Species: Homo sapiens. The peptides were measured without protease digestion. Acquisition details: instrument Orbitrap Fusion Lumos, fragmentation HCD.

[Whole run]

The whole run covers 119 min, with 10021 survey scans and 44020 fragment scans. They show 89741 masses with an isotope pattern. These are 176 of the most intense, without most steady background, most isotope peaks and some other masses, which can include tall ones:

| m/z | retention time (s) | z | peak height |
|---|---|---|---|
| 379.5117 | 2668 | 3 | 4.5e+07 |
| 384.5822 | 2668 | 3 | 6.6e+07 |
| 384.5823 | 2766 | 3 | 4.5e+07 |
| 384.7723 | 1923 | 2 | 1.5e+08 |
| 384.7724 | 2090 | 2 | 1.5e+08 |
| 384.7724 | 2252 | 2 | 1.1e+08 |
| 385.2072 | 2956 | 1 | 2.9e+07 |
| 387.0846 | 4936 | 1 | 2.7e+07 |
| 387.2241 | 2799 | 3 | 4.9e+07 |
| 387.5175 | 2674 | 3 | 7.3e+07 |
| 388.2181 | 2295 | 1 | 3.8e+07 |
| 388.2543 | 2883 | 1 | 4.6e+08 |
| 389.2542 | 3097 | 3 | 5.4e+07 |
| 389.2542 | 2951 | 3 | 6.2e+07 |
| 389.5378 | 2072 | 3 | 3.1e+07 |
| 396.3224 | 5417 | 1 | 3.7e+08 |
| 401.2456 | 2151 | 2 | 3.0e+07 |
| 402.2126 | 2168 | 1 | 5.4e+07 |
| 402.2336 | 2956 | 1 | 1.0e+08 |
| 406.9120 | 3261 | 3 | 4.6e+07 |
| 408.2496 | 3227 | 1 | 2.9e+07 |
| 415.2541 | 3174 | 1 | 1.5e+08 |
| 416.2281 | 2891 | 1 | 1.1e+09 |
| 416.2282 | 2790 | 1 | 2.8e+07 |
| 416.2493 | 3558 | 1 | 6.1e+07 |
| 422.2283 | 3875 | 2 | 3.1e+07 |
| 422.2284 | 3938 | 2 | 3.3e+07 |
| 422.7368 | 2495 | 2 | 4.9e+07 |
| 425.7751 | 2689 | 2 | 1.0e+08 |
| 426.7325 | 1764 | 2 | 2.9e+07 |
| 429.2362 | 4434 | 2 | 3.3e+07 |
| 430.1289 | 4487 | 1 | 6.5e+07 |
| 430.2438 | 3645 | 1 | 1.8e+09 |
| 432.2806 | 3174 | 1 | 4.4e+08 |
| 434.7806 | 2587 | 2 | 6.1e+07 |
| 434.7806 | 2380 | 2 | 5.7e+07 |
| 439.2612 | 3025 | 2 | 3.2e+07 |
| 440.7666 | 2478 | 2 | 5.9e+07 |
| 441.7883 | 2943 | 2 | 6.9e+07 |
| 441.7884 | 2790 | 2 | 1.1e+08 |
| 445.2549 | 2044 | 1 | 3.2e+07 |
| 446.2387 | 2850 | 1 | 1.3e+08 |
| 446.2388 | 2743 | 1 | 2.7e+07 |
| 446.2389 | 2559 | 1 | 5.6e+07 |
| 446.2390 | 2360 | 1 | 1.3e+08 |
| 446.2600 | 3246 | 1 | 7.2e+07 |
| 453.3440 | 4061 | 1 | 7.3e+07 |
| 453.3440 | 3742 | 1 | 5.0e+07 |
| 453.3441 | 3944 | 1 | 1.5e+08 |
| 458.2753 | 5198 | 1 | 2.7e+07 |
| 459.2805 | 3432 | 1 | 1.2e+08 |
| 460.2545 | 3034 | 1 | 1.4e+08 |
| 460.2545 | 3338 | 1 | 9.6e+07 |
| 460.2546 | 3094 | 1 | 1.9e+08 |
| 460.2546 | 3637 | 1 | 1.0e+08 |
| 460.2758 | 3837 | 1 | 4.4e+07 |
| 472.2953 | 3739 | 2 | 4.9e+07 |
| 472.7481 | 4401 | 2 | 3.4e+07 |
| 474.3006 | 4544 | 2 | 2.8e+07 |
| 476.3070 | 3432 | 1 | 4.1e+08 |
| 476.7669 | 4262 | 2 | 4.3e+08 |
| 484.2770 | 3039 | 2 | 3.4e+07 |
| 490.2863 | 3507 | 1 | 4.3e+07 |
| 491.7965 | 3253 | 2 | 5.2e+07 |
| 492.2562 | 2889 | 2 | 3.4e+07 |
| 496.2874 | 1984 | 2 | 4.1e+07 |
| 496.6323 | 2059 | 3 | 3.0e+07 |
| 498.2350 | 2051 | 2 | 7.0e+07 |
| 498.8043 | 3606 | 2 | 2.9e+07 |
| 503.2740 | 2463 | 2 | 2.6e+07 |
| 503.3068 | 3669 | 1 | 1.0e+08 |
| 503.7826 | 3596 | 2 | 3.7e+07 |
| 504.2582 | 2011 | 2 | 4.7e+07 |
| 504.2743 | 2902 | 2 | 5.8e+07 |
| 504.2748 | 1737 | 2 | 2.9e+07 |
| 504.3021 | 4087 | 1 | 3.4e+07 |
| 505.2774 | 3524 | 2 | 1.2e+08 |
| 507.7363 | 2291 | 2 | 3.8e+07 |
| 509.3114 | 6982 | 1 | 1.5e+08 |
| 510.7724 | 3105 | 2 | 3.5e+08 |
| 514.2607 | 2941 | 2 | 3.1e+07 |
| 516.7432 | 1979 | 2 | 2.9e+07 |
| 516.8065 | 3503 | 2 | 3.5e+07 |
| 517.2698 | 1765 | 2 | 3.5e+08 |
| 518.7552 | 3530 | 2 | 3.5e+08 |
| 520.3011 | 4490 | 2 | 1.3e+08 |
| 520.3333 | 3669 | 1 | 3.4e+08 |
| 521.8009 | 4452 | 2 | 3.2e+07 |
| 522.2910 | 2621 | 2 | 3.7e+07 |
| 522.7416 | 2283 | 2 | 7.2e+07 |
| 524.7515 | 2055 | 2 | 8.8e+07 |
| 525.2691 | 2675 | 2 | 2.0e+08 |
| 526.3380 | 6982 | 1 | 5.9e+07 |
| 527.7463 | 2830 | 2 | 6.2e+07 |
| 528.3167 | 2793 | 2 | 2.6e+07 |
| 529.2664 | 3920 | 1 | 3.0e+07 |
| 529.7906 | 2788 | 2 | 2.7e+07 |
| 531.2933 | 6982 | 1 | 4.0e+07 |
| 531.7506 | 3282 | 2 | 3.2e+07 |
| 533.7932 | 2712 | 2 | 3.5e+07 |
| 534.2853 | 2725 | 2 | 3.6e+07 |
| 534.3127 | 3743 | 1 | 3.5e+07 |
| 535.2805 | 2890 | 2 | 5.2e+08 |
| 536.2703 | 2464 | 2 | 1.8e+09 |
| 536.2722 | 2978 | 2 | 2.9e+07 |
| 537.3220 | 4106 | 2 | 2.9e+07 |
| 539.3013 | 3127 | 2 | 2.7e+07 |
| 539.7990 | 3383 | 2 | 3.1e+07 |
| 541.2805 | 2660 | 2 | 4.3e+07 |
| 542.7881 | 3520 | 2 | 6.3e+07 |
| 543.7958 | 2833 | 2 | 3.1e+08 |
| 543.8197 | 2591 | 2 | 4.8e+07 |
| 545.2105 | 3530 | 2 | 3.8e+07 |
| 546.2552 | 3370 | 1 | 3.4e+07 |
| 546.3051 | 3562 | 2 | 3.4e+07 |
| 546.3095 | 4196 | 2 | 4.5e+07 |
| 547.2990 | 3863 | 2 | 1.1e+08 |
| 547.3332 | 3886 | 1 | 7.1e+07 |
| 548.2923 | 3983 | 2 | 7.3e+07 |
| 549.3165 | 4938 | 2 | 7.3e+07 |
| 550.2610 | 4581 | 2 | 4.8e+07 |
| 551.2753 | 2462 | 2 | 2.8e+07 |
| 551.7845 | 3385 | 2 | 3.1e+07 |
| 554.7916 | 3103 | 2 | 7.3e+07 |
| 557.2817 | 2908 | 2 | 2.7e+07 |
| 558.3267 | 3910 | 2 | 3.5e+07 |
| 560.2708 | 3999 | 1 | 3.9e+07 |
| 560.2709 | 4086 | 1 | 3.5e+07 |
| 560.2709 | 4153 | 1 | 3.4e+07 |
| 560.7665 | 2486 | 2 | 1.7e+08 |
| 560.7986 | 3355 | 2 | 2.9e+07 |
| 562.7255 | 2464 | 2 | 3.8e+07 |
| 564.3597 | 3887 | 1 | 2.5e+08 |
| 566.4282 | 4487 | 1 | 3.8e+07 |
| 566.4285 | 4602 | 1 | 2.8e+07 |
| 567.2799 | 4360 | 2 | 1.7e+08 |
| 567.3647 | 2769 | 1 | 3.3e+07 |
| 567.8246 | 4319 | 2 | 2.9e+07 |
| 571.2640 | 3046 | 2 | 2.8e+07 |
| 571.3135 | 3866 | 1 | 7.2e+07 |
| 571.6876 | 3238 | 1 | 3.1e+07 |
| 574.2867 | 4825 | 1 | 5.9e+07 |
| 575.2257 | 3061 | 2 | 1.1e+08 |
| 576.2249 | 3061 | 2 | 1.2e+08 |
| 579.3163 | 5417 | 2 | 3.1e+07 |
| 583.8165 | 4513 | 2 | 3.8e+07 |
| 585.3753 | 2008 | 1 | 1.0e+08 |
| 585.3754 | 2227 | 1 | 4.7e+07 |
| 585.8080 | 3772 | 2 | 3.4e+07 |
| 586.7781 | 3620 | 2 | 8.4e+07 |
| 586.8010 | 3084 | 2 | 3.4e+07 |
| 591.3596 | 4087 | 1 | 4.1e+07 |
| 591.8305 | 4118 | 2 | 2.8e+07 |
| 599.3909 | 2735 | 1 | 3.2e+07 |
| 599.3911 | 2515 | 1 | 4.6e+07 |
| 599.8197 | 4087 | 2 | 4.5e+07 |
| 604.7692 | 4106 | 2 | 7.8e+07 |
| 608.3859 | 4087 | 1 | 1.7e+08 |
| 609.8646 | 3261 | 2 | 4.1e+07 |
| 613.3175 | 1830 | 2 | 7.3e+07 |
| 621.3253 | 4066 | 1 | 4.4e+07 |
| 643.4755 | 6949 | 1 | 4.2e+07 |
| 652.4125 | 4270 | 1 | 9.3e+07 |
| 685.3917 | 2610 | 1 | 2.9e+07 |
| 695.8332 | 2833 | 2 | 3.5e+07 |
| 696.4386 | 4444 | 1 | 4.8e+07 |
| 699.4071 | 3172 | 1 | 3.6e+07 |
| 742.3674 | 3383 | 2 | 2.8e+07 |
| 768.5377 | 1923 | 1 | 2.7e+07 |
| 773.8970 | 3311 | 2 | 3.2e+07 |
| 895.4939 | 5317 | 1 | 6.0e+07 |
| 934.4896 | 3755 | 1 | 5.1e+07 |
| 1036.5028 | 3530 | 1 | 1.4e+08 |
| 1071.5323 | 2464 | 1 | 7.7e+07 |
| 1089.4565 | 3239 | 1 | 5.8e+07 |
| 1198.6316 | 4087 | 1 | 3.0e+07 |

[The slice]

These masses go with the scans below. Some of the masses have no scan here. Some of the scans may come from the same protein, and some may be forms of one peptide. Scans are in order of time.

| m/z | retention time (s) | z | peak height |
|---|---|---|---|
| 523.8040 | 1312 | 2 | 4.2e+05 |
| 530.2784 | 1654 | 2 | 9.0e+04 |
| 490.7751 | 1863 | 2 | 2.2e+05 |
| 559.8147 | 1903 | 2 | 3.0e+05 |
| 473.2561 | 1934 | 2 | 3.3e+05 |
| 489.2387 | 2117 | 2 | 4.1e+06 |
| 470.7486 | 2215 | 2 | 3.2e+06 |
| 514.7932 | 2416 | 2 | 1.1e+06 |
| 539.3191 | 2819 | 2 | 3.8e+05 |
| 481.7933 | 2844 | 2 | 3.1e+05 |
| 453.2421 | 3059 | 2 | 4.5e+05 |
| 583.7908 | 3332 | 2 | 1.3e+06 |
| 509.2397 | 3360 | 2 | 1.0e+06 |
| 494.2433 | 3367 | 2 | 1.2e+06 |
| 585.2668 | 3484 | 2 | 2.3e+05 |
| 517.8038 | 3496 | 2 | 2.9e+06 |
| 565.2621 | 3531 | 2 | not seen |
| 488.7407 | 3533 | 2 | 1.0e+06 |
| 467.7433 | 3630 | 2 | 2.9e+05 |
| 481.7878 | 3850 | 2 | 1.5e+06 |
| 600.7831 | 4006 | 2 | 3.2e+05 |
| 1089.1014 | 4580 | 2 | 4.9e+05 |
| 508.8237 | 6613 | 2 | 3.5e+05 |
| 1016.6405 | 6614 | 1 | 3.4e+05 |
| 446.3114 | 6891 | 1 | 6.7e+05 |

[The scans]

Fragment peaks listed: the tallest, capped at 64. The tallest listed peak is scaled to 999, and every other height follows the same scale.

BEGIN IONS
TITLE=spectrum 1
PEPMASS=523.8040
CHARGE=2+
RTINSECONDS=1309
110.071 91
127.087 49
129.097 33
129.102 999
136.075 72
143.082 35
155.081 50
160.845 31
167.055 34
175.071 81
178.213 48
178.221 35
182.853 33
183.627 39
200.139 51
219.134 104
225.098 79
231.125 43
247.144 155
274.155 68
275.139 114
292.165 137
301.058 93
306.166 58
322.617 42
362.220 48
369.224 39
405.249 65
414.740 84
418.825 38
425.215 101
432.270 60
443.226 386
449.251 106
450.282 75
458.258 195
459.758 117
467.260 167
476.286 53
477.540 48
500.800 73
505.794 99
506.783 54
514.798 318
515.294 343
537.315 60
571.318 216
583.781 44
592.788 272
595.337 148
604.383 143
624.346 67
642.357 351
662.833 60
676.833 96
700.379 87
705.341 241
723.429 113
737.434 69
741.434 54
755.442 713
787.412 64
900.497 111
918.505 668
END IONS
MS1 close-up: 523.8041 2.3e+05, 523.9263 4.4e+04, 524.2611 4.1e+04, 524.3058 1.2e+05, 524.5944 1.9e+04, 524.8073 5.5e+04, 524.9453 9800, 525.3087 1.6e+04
Match: KYLAKHSSI (0.99)
From: 55 kDa erythrocyte membrane protein (MPP1, Q00013)
Fragment matches:
y2 219.13
y3 306.17
y4 443.23
y5 571.32
y6 642.36
y7 755.44
y8 918.51
y8++ 459.76
b2 292.17
b3 405.25
b4 476.29
b5 604.38
b6 741.43
b7++ 414.74
b8++ 458.26
y4-H2O 425.22
y6-H2O 624.35
y7-H2O 737.43
y8-H2O 900.50
b2-H2O 274.16
b2-NH3 275.14
b6-H2O 723.43
b6-H2O++ 362.22
b8-H2O++ 449.25
parent-H2O++ 514.80
parent-NH3++ 515.29
int SS 175.07
int AK 200.14
int HS 225.10
int LAKH 450.28
immonium H 110.07
immonium Y 136.08

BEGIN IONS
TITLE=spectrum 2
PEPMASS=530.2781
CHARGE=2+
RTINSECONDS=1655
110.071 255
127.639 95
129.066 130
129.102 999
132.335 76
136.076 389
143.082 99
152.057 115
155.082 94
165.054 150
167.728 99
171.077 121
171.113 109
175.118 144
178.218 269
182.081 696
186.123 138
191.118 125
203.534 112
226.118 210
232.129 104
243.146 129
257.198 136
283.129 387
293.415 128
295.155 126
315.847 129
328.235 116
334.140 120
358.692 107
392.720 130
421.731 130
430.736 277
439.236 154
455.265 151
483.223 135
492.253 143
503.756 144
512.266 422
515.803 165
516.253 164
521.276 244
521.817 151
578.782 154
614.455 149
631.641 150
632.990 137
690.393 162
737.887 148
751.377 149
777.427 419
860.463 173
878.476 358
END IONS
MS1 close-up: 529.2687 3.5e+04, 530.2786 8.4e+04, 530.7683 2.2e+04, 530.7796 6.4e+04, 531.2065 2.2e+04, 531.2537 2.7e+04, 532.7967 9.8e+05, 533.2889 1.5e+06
Match: KKAFSQSTY (0.99)
From: Zinc finger protein 34 (ZNF34, Q8IZ26)
Fragment matches:
y1 182.08
y2 283.13
b2 257.20
b3 328.24
b6 690.39
b7 777.43
b8 878.48
b8-H2O 860.46
b8-H2O++ 430.74
parent-H2O++ 521.28
immonium Y 136.08

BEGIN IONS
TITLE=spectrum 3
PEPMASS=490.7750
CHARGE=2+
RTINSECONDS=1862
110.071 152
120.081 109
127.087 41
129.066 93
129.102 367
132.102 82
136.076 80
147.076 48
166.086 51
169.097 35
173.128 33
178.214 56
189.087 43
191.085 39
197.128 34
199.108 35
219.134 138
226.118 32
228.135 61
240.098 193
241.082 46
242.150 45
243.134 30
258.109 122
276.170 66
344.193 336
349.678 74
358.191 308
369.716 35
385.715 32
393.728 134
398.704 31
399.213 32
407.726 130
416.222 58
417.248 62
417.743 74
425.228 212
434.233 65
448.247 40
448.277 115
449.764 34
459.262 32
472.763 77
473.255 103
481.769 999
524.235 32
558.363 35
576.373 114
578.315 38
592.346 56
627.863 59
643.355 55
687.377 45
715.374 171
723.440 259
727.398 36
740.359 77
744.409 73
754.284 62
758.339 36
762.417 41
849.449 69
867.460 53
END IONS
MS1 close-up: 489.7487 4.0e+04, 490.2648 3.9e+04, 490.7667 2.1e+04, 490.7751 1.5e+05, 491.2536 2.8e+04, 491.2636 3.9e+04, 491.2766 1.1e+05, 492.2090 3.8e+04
Match: EQFKKTSL (0.98)
From: A-kinase anchor protein 8 (AKAP8, O43823)
Fragment matches:
y1 132.10
y2 219.13
y4 448.28
y5 576.37
y6 723.44
b2 258.11
b6 762.42
b7 849.45
b7++ 425.23
y5-H2O 558.36
y7-H2O++ 417.25
y7-NH3++ 417.74
b2-H2O 240.10
b2-NH3 241.08
b5-H2O 643.36
b6-H2O 744.41
b7-H2O++ 416.22
parent-H2O++ 481.77
int TS 189.09
int FK 276.17
immonium F 120.08

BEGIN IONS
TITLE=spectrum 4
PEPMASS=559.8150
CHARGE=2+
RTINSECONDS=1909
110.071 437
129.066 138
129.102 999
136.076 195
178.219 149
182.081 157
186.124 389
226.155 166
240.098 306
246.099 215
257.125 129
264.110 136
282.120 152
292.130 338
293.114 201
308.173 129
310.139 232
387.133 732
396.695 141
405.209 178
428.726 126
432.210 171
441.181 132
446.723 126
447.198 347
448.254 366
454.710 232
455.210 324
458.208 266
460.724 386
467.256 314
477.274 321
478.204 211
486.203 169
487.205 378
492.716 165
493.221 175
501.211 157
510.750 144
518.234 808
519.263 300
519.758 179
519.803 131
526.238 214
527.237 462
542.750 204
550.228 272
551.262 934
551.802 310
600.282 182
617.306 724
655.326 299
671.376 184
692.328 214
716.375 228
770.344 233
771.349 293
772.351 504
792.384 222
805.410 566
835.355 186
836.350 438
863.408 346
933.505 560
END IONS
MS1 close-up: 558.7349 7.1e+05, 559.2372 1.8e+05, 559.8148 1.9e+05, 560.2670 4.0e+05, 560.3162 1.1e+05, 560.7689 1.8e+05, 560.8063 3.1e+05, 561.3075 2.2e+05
Match: GKKLEDGPKF (0.99)
From: Elongation factor 1-alpha 1 (EEF1A1, P68104) (or a close relative)
Fragment matches:
y4 448.25
y6 692.33
y7 805.41
y8 933.51
y8++ 467.26
b2 186.12
b6 671.38
b9++ 477.27

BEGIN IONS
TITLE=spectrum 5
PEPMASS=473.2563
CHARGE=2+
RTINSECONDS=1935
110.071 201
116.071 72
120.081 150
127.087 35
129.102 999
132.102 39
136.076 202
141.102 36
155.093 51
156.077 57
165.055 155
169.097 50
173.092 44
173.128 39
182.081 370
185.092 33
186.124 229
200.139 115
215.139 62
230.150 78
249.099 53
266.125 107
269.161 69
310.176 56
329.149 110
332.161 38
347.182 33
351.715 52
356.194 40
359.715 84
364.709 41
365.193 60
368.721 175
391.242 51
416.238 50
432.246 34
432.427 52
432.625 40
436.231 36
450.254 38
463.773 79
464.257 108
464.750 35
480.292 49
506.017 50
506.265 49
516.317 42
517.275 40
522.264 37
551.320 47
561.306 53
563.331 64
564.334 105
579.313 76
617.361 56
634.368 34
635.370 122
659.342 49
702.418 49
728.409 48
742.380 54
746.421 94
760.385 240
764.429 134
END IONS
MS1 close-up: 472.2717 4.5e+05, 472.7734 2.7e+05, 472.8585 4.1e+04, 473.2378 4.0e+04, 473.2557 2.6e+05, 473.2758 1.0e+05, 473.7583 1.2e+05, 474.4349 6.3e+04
Match: GKTKTTFY (0.99)
From: Cytochrome P450 7A1 (CYP7A1, P22680)
Fragment matches:
y1 182.08
y2 329.15
y5 659.34
y6 760.39
b2 186.12
b5 516.32
b6 617.36
b7 764.43
y6-H2O 742.38
y7-NH3++ 436.23
b2-NH3 169.10
b3-H2O 269.16
b7-H2O 746.42
int TKTT 432.25
immonium F 120.08
immonium Y 136.08

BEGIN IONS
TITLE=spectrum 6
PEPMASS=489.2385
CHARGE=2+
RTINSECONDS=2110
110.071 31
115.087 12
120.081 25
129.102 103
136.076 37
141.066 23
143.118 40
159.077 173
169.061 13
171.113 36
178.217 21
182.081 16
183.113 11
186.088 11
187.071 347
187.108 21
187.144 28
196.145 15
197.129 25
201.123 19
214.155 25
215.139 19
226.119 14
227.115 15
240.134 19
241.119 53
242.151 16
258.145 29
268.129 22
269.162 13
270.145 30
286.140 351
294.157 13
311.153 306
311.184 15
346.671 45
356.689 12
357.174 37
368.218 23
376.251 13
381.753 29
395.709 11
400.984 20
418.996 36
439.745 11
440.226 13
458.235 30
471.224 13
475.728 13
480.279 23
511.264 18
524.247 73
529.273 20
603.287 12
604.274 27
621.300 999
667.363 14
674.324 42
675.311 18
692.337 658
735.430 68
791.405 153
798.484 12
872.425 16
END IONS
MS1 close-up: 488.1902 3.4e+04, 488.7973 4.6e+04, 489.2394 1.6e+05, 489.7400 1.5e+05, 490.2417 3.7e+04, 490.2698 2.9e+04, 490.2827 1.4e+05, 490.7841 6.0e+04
Match: DAVAPGREY (0.99)
From: Coagulation factor V (F5, P12259)
Fragment matches:
y1 182.08
y4 524.25
y5 621.30
y5++ 311.15
y6 692.34
y6++ 346.67
y7 791.41
b2 187.07
b3 286.14
b4 357.17
y5-H2O 603.29
y5-NH3 604.27
y6-H2O 674.32
y6-NH3 675.31
b2-H2O 169.06
b3-H2O 268.13
a2 159.08
a3 258.15
int AV-CO 143.12
int AV 171.11
int APG 226.12
int AVA 242.15
int PGR 311.18
int PGRE 440.23
immonium Y 136.08

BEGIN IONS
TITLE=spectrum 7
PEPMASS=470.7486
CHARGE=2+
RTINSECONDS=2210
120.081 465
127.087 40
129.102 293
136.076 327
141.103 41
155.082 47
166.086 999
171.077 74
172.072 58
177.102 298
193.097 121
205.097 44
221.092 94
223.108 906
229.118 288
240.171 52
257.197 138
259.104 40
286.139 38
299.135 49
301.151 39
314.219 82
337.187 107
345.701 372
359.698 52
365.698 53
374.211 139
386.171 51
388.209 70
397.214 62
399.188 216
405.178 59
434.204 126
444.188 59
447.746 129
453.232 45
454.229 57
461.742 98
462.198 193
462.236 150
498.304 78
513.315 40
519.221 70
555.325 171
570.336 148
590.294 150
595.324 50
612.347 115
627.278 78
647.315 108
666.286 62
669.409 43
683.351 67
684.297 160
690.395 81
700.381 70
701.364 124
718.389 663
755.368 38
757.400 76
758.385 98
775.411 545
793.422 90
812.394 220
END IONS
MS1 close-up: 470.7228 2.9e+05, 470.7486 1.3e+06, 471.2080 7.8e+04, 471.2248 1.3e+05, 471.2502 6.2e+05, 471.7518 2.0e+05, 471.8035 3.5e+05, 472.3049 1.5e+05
Match: KKGPSGYGF (0.99)
From: Na(+)/H(+) exchange regulatory cofactor NHE-RF1 (NHERF1, O14745)
Fragment matches:
y1 166.09
y2 223.11
y3 386.17
y6 627.28
y7 684.30
y8 812.39
b2 257.20
b3 314.22
b5 498.30
b6 555.33
b7 718.39
b7++ 359.70
b8 775.41
b8++ 388.21
y2-H2O 205.10
y7-H2O 666.29
b2-NH3 240.17
b7-H2O 700.38
b7-NH3 701.36
b8-H2O 757.40
b8-NH3 758.39
a7 690.40
parent-H2O++ 461.74
parent-NH3++ 462.24
int GP-CO 127.09
int GP 155.08
int GY-CO 193.10
int GY 221.09
int GPSG 299.14
int PSGY 405.18
int PSGYG 462.20
immonium F 120.08
immonium Y 136.08

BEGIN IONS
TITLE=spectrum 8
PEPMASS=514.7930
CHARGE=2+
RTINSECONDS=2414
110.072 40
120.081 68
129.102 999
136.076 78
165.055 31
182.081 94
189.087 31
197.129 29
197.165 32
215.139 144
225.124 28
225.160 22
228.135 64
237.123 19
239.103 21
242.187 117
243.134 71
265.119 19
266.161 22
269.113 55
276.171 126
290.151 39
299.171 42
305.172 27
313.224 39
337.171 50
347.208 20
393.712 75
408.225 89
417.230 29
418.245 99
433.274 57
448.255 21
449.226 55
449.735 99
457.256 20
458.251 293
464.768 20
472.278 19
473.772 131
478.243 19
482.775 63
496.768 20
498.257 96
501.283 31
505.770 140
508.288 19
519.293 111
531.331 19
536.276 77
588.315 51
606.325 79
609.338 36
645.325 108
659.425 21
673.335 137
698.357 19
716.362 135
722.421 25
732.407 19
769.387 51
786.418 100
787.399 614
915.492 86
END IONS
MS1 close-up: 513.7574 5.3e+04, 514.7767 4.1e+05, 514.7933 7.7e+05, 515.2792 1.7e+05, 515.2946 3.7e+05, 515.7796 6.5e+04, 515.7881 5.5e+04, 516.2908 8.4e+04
Match: IKAAFKTSY (0.99)
From: Annexin A7 (ANXA7, P20073)
Fragment matches:
y1 182.08
y2 269.11
y4 498.26
y5 645.33
y6 716.36
y7 787.40
y8 915.49
y8++ 458.25
b2 242.19
b3 313.22
b5 531.33
b6 659.43
y6-H2O 698.36
y7-H2O 769.39
y8-NH3++ 449.74
b2-NH3 225.16
int AAF 290.15
int AFK 347.21
int KAAF 418.25
int AFKT 448.26
immonium F 120.08
immonium Y 136.08

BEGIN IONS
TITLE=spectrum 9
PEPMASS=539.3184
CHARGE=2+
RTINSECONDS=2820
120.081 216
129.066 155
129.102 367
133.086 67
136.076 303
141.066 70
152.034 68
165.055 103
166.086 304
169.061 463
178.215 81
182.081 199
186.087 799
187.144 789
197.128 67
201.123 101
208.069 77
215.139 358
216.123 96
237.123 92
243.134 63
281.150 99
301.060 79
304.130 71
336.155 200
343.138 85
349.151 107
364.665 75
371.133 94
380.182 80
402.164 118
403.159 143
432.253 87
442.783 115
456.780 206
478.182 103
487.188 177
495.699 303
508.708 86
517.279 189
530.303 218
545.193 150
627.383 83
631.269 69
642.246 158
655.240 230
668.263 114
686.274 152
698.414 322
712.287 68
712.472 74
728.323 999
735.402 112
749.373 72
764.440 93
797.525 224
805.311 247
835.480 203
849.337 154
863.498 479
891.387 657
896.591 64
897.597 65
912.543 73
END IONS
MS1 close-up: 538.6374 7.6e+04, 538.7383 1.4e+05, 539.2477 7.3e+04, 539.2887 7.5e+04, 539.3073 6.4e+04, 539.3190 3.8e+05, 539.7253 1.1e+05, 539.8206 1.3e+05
Match: TLKKLQEAF (0.80)
From: 55 kDa erythrocyte membrane protein (MPP1, Q00013), if the peptide is right
Fragment matches:
y1 166.09
y2 237.12
y6 735.40
y7 863.50
y7++ 432.25
b2 215.14
b6 712.47
b8 912.54
b8++ 456.78
b2-H2O 197.13
a2 187.14
immonium F 120.08

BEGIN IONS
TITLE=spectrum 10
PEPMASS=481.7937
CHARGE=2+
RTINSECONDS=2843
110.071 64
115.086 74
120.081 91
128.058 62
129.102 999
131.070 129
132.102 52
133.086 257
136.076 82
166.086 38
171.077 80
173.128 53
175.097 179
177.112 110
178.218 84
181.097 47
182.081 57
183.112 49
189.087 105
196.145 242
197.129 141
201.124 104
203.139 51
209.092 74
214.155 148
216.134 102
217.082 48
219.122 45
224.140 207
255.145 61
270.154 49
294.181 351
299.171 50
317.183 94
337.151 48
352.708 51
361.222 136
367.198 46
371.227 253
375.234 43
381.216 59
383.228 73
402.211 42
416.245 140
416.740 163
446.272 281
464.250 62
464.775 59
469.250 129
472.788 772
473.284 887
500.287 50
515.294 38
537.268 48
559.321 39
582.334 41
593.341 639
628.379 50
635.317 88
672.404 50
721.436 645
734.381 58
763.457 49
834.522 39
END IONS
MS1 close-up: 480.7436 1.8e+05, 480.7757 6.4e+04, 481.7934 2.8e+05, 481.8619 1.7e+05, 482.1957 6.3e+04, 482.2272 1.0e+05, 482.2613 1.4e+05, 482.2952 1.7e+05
Match: QLKFARSL (0.99)
From: Large ribosomal subunit protein eL15 (RPL15, P61313)
Fragment matches:
y1 132.10
y3 375.23
y4 446.27
y5 593.34
y6 721.44
y6++ 361.22
y7 834.52
b7++ 416.25
y2-H2O 201.12
y6-NH3++ 352.71
b2-H2O 224.14
b4-NH3 500.29
a2 214.16
parent-H2O++ 472.79
parent-NH3++ 473.28
immonium F 120.08

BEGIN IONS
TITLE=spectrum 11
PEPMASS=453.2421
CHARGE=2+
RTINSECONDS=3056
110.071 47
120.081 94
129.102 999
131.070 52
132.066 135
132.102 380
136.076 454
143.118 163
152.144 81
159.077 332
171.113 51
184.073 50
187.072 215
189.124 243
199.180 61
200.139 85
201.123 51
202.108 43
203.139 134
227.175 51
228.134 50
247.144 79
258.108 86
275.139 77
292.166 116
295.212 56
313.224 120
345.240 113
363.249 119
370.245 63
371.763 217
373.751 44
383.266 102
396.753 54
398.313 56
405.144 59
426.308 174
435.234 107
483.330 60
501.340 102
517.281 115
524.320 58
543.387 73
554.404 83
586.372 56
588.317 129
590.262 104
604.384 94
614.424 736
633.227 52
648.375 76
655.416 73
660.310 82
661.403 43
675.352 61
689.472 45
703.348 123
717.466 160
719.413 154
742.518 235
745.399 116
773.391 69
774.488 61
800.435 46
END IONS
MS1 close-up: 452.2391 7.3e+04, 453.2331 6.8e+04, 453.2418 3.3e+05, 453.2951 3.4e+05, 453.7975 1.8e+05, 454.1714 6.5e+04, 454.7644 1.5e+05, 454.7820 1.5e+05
Match: DAAM(ox)KGLAL (0.99)
From: Ubiquitin carboxyl-terminal hydrolase isozyme L5 (UCHL5, Q9Y5K5)
Fragment matches:
y1 132.10
y2 203.14
y5 501.34
y6 648.38
y7 719.41
b2 187.07
b3 258.11
b4 405.14
b6 590.26
b7 703.35
y7-CH4SO 655.42
a2 159.08
a7 675.35
int KGLA 370.25

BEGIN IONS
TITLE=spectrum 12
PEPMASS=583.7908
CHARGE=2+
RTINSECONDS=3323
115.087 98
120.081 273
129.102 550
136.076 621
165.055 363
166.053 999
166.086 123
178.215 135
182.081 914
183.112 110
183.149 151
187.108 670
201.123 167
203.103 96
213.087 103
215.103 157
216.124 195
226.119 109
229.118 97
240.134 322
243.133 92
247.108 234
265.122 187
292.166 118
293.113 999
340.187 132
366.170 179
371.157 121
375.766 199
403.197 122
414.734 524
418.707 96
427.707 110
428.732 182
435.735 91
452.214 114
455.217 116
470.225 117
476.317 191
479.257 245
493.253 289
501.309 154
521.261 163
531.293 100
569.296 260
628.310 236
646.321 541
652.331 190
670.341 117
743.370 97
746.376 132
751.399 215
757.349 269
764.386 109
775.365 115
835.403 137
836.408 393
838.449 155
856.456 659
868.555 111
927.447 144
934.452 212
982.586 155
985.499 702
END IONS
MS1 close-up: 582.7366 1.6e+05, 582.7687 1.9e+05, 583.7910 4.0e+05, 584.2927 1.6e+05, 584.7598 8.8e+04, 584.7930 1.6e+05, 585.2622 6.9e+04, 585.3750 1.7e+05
Match: (pyro)-QKYKDPLEY (0.99)
From: Integrin alpha-D (ITGAD, Q13349)
Fragment matches:
y1 182.08
y4 521.26
y6 764.39
y7 927.45
b2 240.13
b3 403.20
b4 531.29
b5 646.32
b6 743.37
b7 856.46
b7++ 428.73
b8 985.50
b8++ 493.25
y2-H2O 293.11
y6-H2O 746.38
y7-H2O++ 455.22
b5-H2O 628.31
b7-H2O 838.45
int DP 213.09
int LE 243.13
int KY 292.17
int PLE 340.19
immonium Y 136.08

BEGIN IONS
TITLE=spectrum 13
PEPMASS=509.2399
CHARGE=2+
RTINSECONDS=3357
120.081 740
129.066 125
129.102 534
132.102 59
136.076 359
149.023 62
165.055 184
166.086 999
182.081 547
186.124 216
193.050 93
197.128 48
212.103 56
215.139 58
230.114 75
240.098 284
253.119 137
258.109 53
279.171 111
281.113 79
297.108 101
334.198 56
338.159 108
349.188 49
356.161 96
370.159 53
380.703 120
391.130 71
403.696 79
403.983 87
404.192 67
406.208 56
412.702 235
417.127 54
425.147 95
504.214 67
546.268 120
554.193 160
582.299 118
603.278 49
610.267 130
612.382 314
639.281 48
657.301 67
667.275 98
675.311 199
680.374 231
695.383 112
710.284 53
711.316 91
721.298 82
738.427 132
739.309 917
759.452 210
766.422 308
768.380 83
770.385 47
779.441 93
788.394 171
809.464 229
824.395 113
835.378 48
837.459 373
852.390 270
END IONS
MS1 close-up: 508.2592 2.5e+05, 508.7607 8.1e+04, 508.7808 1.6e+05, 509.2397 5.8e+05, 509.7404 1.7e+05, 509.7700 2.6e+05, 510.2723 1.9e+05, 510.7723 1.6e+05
Match: GKYGGM(ox)ELF (0.99)
From: Nuclear receptor ROR-gamma (RORC, P51449)
Fragment matches:
y1 166.09
y2 279.17
b2 186.12
b3 349.19
b4 406.21
b6 610.27
b7 739.31
b7++ 370.16
b8 852.39
b6-CH4SO 546.27
b7-CH4SO 675.31
b7-H2O 721.30
b8-CH4SO 788.39
a7 711.32
a8 824.40
int GGM(ox)E 391.13
int YGGM(ox) 425.15
immonium F 120.08
immonium Y 136.08

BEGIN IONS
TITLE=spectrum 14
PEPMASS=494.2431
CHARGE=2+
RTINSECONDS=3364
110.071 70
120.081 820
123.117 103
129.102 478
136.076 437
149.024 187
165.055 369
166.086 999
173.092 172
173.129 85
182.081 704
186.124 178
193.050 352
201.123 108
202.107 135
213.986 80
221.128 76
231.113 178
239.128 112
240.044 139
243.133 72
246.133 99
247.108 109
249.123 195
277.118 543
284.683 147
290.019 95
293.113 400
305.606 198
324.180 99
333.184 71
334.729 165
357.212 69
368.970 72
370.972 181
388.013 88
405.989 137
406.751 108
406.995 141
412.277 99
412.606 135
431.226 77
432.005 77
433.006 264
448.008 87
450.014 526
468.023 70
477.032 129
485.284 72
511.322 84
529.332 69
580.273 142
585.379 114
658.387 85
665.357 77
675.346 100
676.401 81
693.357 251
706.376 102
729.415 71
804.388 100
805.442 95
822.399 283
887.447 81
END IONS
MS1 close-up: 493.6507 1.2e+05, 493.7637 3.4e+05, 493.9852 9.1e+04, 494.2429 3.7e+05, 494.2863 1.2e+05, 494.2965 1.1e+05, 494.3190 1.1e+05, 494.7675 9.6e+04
Match: GKYGSSLEF (0.99)
From: Caspase-6 (CASP6, P55212)
Fragment matches:
y1 166.09
b2 186.12
b6 580.27
b7 693.36
b8 822.40
y2-H2O 277.12
b7-H2O 675.35
b8-H2O 804.39
a7 665.36
immonium F 120.08
immonium Y 136.08

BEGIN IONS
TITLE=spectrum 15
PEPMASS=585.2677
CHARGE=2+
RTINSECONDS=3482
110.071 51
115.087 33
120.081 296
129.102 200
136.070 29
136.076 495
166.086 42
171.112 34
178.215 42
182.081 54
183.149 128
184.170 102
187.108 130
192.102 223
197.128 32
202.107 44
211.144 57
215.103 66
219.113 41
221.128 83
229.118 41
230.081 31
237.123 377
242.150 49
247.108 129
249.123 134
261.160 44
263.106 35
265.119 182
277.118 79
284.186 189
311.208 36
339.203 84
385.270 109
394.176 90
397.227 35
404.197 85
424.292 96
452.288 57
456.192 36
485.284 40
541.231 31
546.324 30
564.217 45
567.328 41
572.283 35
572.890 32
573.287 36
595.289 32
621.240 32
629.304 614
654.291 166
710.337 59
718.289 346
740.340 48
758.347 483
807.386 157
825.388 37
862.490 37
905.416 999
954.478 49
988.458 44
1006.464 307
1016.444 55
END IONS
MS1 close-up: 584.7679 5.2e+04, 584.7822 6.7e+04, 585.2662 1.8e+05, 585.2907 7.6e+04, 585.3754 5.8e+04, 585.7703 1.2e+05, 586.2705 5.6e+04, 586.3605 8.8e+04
Match: YTFEGARYY (0.99)
From: Pleckstrin homology domain-containing family A member 5 (PLEKHA5, Q9HAU0)
Fragment matches:
y1 182.08
y4 572.28
y5 629.30
y6 758.35
y7 905.42
y8 1006.46
b2 265.12
b4 541.23
b7 825.39
b8 988.46
y6-H2O 740.34
b2-H2O 247.11
b3-H2O 394.18
b7-H2O 807.39
b7-H2O++ 404.20
a2 237.12
int TF-CO 221.13
int TF 249.12
int FE 277.12
immonium F 120.08
immonium Y 136.08

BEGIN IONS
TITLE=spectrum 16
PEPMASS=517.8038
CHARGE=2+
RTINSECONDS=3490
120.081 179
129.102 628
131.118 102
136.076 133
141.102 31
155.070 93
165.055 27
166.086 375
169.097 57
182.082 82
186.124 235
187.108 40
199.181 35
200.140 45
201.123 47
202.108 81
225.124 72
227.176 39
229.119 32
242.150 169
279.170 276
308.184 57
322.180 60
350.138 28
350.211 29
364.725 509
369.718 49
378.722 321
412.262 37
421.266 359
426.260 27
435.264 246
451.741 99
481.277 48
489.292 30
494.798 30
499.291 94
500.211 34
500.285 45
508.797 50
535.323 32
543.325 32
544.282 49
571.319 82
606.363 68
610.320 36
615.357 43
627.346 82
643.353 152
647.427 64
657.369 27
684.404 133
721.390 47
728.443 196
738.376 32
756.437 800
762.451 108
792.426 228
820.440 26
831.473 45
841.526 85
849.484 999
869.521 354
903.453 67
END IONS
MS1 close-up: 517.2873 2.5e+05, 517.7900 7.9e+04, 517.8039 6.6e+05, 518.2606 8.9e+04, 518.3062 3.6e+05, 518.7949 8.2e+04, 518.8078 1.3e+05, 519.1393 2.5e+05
Match: GKSDRVILF (0.99)
From: ATP-binding cassette sub-family A member 9 (ABCA9, Q8IUA7)
Fragment matches:
y1 166.09
y2 279.17
y5 647.43
y6 762.45
y7 849.48
y8++ 489.29
b2 186.12
b5 544.28
b6 643.35
b6++ 322.18
b7 756.44
b7++ 378.72
b8 869.52
b8++ 435.26
y7-H2O 831.47
b2-NH3 169.10
b7-H2O++ 369.72
b8-H2O++ 426.26
a6 615.36
a7 728.44
a8 841.53
parent-H2O++ 508.80
int IL-CO 199.18
int IL 227.18
immonium F 120.08

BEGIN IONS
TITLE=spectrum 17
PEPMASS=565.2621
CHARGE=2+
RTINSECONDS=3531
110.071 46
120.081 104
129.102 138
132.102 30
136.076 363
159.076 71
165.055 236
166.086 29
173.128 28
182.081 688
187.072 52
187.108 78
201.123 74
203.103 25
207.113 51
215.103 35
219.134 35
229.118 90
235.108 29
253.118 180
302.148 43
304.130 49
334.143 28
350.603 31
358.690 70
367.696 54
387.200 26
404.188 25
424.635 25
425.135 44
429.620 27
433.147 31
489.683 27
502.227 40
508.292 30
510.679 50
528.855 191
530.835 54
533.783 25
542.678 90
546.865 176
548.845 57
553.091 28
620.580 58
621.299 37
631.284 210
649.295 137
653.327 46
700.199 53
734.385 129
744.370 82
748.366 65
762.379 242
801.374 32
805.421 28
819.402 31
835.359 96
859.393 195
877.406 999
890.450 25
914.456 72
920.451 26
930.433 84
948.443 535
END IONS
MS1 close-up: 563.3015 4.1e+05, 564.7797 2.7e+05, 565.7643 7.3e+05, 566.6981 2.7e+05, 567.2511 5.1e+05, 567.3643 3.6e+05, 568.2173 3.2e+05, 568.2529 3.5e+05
Match: ETRDFIDAY (0.99)
From: Cytochrome P450 2J2 (CYP2J2, P51589)
Fragment matches:
y1 182.08
y2 253.12
b3 387.20
b4 502.23
b5 649.30
b6 762.38
b7 877.41
b8 948.44
y2-H2O 235.11
b5-H2O 631.28
b6-H2O 744.37
b7-H2O 859.39
b8-H2O 930.43
a2 203.10
a5 621.30
a6 734.39
a8 920.45
int DA-CO 159.08
int DA 187.07
int ID-CO 201.12
int ID 229.12
immonium F 120.08
immonium Y 136.08

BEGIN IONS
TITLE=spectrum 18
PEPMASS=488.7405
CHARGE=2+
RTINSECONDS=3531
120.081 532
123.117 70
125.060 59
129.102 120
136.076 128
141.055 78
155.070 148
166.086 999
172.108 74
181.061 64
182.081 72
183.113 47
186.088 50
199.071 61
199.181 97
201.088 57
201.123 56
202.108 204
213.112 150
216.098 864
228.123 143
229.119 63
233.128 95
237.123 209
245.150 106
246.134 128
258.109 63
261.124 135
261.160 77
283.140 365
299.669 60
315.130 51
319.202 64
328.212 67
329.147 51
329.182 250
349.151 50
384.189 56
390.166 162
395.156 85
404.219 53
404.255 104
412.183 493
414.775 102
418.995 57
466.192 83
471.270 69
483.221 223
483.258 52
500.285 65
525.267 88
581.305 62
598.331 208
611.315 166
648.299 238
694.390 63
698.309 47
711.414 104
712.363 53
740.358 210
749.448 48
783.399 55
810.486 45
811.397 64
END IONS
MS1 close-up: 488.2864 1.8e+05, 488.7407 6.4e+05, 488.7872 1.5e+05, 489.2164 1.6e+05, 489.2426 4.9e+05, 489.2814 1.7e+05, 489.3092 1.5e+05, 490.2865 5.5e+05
Match: SQLPGQEAF (0.99)
From: Integrin alpha-D (ITGAD, Q13349) (or a close relative)
Fragment matches:
y1 166.09
y2 237.12
y6 648.30
b2 216.10
b3 329.18
b5 483.26
b6 611.32
b7 740.36
b8 811.40
b2-NH3 199.07
a7 712.36
a8 783.40
int GQ 186.09
int EA 201.09
int QE 258.11
int PGQ 283.14
int GQE 315.13
int QEA 329.15
int PGQE 412.18
int PGQEA 483.22
immonium F 120.08

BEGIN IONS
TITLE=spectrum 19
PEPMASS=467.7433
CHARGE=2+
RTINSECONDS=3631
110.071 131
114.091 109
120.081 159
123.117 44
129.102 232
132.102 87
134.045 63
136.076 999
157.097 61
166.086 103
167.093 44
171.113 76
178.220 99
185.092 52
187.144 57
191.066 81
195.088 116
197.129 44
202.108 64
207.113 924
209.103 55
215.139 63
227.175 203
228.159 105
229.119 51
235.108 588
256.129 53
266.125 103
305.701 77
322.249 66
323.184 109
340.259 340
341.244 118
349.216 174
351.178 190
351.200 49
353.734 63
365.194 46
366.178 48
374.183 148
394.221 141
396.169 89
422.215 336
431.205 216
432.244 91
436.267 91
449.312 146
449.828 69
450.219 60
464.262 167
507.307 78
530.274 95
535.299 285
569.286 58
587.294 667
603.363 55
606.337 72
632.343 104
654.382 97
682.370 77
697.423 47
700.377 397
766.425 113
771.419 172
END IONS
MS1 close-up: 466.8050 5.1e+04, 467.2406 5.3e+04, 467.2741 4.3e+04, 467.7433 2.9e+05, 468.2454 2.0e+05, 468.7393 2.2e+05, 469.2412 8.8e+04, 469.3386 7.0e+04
Match: YAIGVGHAF (0.99)
From: Integrin alpha-D (ITGAD, Q13349)
Fragment matches:
y1 166.09
y3 374.18
y4 431.21
y5 530.27
y6 587.29
y7 700.38
y8 771.42
b2 235.11
a2 207.11
int GV-CO 129.10
int GV 157.10
int GH-CO 167.09
int IG 171.11
int GH 195.09
int HA 209.10
int GHA 266.13
int GVGH 351.18
int VGHA 365.19
immonium H 110.07
immonium F 120.08
immonium Y 136.08

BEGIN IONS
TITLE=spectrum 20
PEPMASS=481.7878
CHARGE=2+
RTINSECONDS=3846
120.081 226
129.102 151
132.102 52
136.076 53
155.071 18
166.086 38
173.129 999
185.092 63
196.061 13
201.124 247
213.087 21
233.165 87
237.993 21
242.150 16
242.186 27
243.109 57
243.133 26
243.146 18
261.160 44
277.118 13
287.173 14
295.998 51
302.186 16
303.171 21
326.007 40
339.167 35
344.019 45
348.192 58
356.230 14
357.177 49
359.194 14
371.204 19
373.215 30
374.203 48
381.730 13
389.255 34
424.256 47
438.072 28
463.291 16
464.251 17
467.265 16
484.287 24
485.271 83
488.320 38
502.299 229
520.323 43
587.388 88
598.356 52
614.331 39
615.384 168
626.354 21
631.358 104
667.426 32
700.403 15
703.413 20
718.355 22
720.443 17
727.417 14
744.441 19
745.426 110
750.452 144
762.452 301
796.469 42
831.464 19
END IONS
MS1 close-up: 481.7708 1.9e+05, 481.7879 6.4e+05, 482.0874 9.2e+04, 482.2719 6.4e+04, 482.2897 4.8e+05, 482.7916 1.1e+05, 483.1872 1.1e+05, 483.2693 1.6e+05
Match: SLFLKNQL (0.99)
From: Phospholipid-transporting ATPase ABCA1 (ABCA1, O95477)
Fragment matches:
y1 132.10
y3 374.20
y4 502.30
y5 615.38
y6 762.45
y6++ 381.73
b2 201.12
b3 348.19
b6 703.41
y2-H2O 242.15
y2-NH3 243.13
y3-NH3 357.18
y4-H2O 484.29
y4-NH3 485.27
y5-NH3 598.36
y6-NH3 745.43
y6-NH3++ 373.22
a2 173.13
int LF-CO 233.17
int LK 242.19
int NQ 243.11
int KN 243.15
int LF 261.16
int LKN 356.23
int KNQ 371.20
int FLK 389.26
immonium F 120.08

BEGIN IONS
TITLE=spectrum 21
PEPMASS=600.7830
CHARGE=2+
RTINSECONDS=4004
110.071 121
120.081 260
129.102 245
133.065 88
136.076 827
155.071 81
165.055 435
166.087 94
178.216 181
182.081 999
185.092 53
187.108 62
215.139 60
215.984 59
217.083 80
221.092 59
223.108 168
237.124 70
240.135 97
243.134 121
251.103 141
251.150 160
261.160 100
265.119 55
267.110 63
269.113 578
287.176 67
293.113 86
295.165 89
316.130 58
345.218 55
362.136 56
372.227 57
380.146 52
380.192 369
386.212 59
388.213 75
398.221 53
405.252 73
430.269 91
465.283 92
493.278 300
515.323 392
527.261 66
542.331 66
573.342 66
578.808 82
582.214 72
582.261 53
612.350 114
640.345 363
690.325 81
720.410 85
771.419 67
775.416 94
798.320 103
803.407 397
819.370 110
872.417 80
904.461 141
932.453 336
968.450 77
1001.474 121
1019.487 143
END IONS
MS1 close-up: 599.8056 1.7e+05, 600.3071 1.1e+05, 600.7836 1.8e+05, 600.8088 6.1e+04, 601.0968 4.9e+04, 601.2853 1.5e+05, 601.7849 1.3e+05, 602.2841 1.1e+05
Match: LEHLFYESY (0.99)
From: ATP-binding cassette sub-family A member 9 (ABCA9, Q8IUA7)
Fragment matches:
y1 182.08
y2 269.11
b2 243.13
b3 380.19
b4 493.28
b5 640.35
b6 803.41
b7 932.45
b8 1019.49
y2-H2O 251.10
y3-H2O 380.15
b8-H2O 1001.47
a2 215.14
a4 465.28
a5 612.35
a6 775.42
a7 904.46
int ES 217.08
int HL 251.15
int LF 261.16
int YE-CO 265.12
int EH 267.11
int YE 293.11
int HLF 398.22
int EHLF 527.26
immonium H 110.07
immonium F 120.08
immonium Y 136.08

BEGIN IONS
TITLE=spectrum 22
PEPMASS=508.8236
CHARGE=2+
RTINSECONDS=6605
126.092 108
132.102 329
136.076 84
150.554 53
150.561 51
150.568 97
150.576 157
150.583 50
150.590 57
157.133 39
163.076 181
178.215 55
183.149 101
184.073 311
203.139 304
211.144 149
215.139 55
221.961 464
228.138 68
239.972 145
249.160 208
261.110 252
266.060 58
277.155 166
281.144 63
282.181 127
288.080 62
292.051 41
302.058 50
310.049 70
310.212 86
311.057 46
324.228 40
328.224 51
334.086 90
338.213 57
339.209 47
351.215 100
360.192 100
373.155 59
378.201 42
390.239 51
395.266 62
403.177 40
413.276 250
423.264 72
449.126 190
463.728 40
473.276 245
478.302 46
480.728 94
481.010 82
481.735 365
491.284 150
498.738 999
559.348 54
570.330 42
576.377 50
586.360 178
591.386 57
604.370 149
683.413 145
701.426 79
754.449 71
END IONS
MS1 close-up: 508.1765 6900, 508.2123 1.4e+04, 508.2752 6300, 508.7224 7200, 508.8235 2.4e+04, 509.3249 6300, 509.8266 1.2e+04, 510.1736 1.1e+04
Match: LYITLPLAL (0.99)
From: Ceramide synthase 2 (CERS2, Q96G23)
Fragment matches:
y1 132.10
y2 203.14
y4 413.28
b2 277.16
b3 390.24
b4 491.28
b5 604.37
b6 701.43
y4-H2O 395.27
b4-H2O 473.28
b5-H2O 586.36
b6-H2O 683.41
a2 249.16
a5 576.38
int PLA 282.18
int ITL-H2O 310.21
int LPL 324.23
int ITL 328.22
int YIT-H2O 360.19
int YIT 378.20
immonium Y 136.08

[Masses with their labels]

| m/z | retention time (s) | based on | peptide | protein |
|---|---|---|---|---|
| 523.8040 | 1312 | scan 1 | KYLAKHSSI | MPP1 |
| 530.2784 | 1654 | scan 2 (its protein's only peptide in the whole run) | KKAFSQSTY | ZNF34 (rests on one peptide) |
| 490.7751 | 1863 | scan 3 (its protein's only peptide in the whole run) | EQFKKTSL | AKAP8 (rests on one peptide) |
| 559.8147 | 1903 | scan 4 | GKKLEDGPKF | EEF1A1 (or a close relative) |
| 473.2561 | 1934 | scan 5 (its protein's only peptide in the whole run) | GKTKTTFY | CYP7A1 (rests on one peptide) |
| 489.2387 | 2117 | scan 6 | DAVAPGREY | F5 |
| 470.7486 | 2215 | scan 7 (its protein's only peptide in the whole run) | KKGPSGYGF | NHERF1 (rests on one peptide) |
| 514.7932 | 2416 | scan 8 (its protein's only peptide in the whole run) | IKAAFKTSY | ANXA7 (rests on one peptide) |
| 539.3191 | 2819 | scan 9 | TLKKLQEAF (uncertain) | MPP1, if the peptide is right |
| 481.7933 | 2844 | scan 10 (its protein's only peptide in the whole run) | QLKFARSL | RPL15 (rests on one peptide) |
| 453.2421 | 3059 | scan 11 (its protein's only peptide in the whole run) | DAAM(ox)KGLAL | UCHL5 (rests on one peptide) |
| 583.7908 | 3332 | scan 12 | (pyro)-QKYKDPLEY | ITGAD |
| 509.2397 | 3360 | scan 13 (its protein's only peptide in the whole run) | GKYGGM(ox)ELF | RORC (rests on one peptide) |
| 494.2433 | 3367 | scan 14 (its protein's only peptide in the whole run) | GKYGSSLEF | CASP6 (rests on one peptide) |
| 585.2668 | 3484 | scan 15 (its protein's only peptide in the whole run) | YTFEGARYY | PLEKHA5 (rests on one peptide) |
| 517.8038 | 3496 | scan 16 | GKSDRVILF | ABCA9 |
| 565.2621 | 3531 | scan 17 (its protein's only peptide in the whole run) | ETRDFIDAY | CYP2J2 (rests on one peptide) |
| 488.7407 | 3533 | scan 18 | SQLPGQEAF | ITGAD (or a close relative) |
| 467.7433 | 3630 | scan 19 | YAIGVGHAF | ITGAD |
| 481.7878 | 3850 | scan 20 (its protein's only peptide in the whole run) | SLFLKNQL | ABCA1 (rests on one peptide) |
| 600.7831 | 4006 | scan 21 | LEHLFYESY | ABCA9 |
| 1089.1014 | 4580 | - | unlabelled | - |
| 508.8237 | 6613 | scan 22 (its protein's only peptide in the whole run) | LYITLPLAL | CERS2 (rests on one peptide) |
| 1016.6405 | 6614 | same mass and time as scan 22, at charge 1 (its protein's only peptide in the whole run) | LYITLPLAL | CERS2 (rests on one peptide) |
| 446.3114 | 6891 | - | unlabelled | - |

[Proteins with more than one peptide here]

- Scans 12, 18 and 19: 3 peptides of Integrin alpha-D (ITGAD, Q13349). These scans cover residues 260-268, 283-291 and 1075-1083 of its 1161 residues. 1 of the peptides could also come from a close relative.
- Scans 16 and 21: 2 peptides of ATP-binding cassette sub-family A member 9 (ABCA9, Q8IUA7). These scans cover residues 663-671 and 880-888 of its 1624 residues.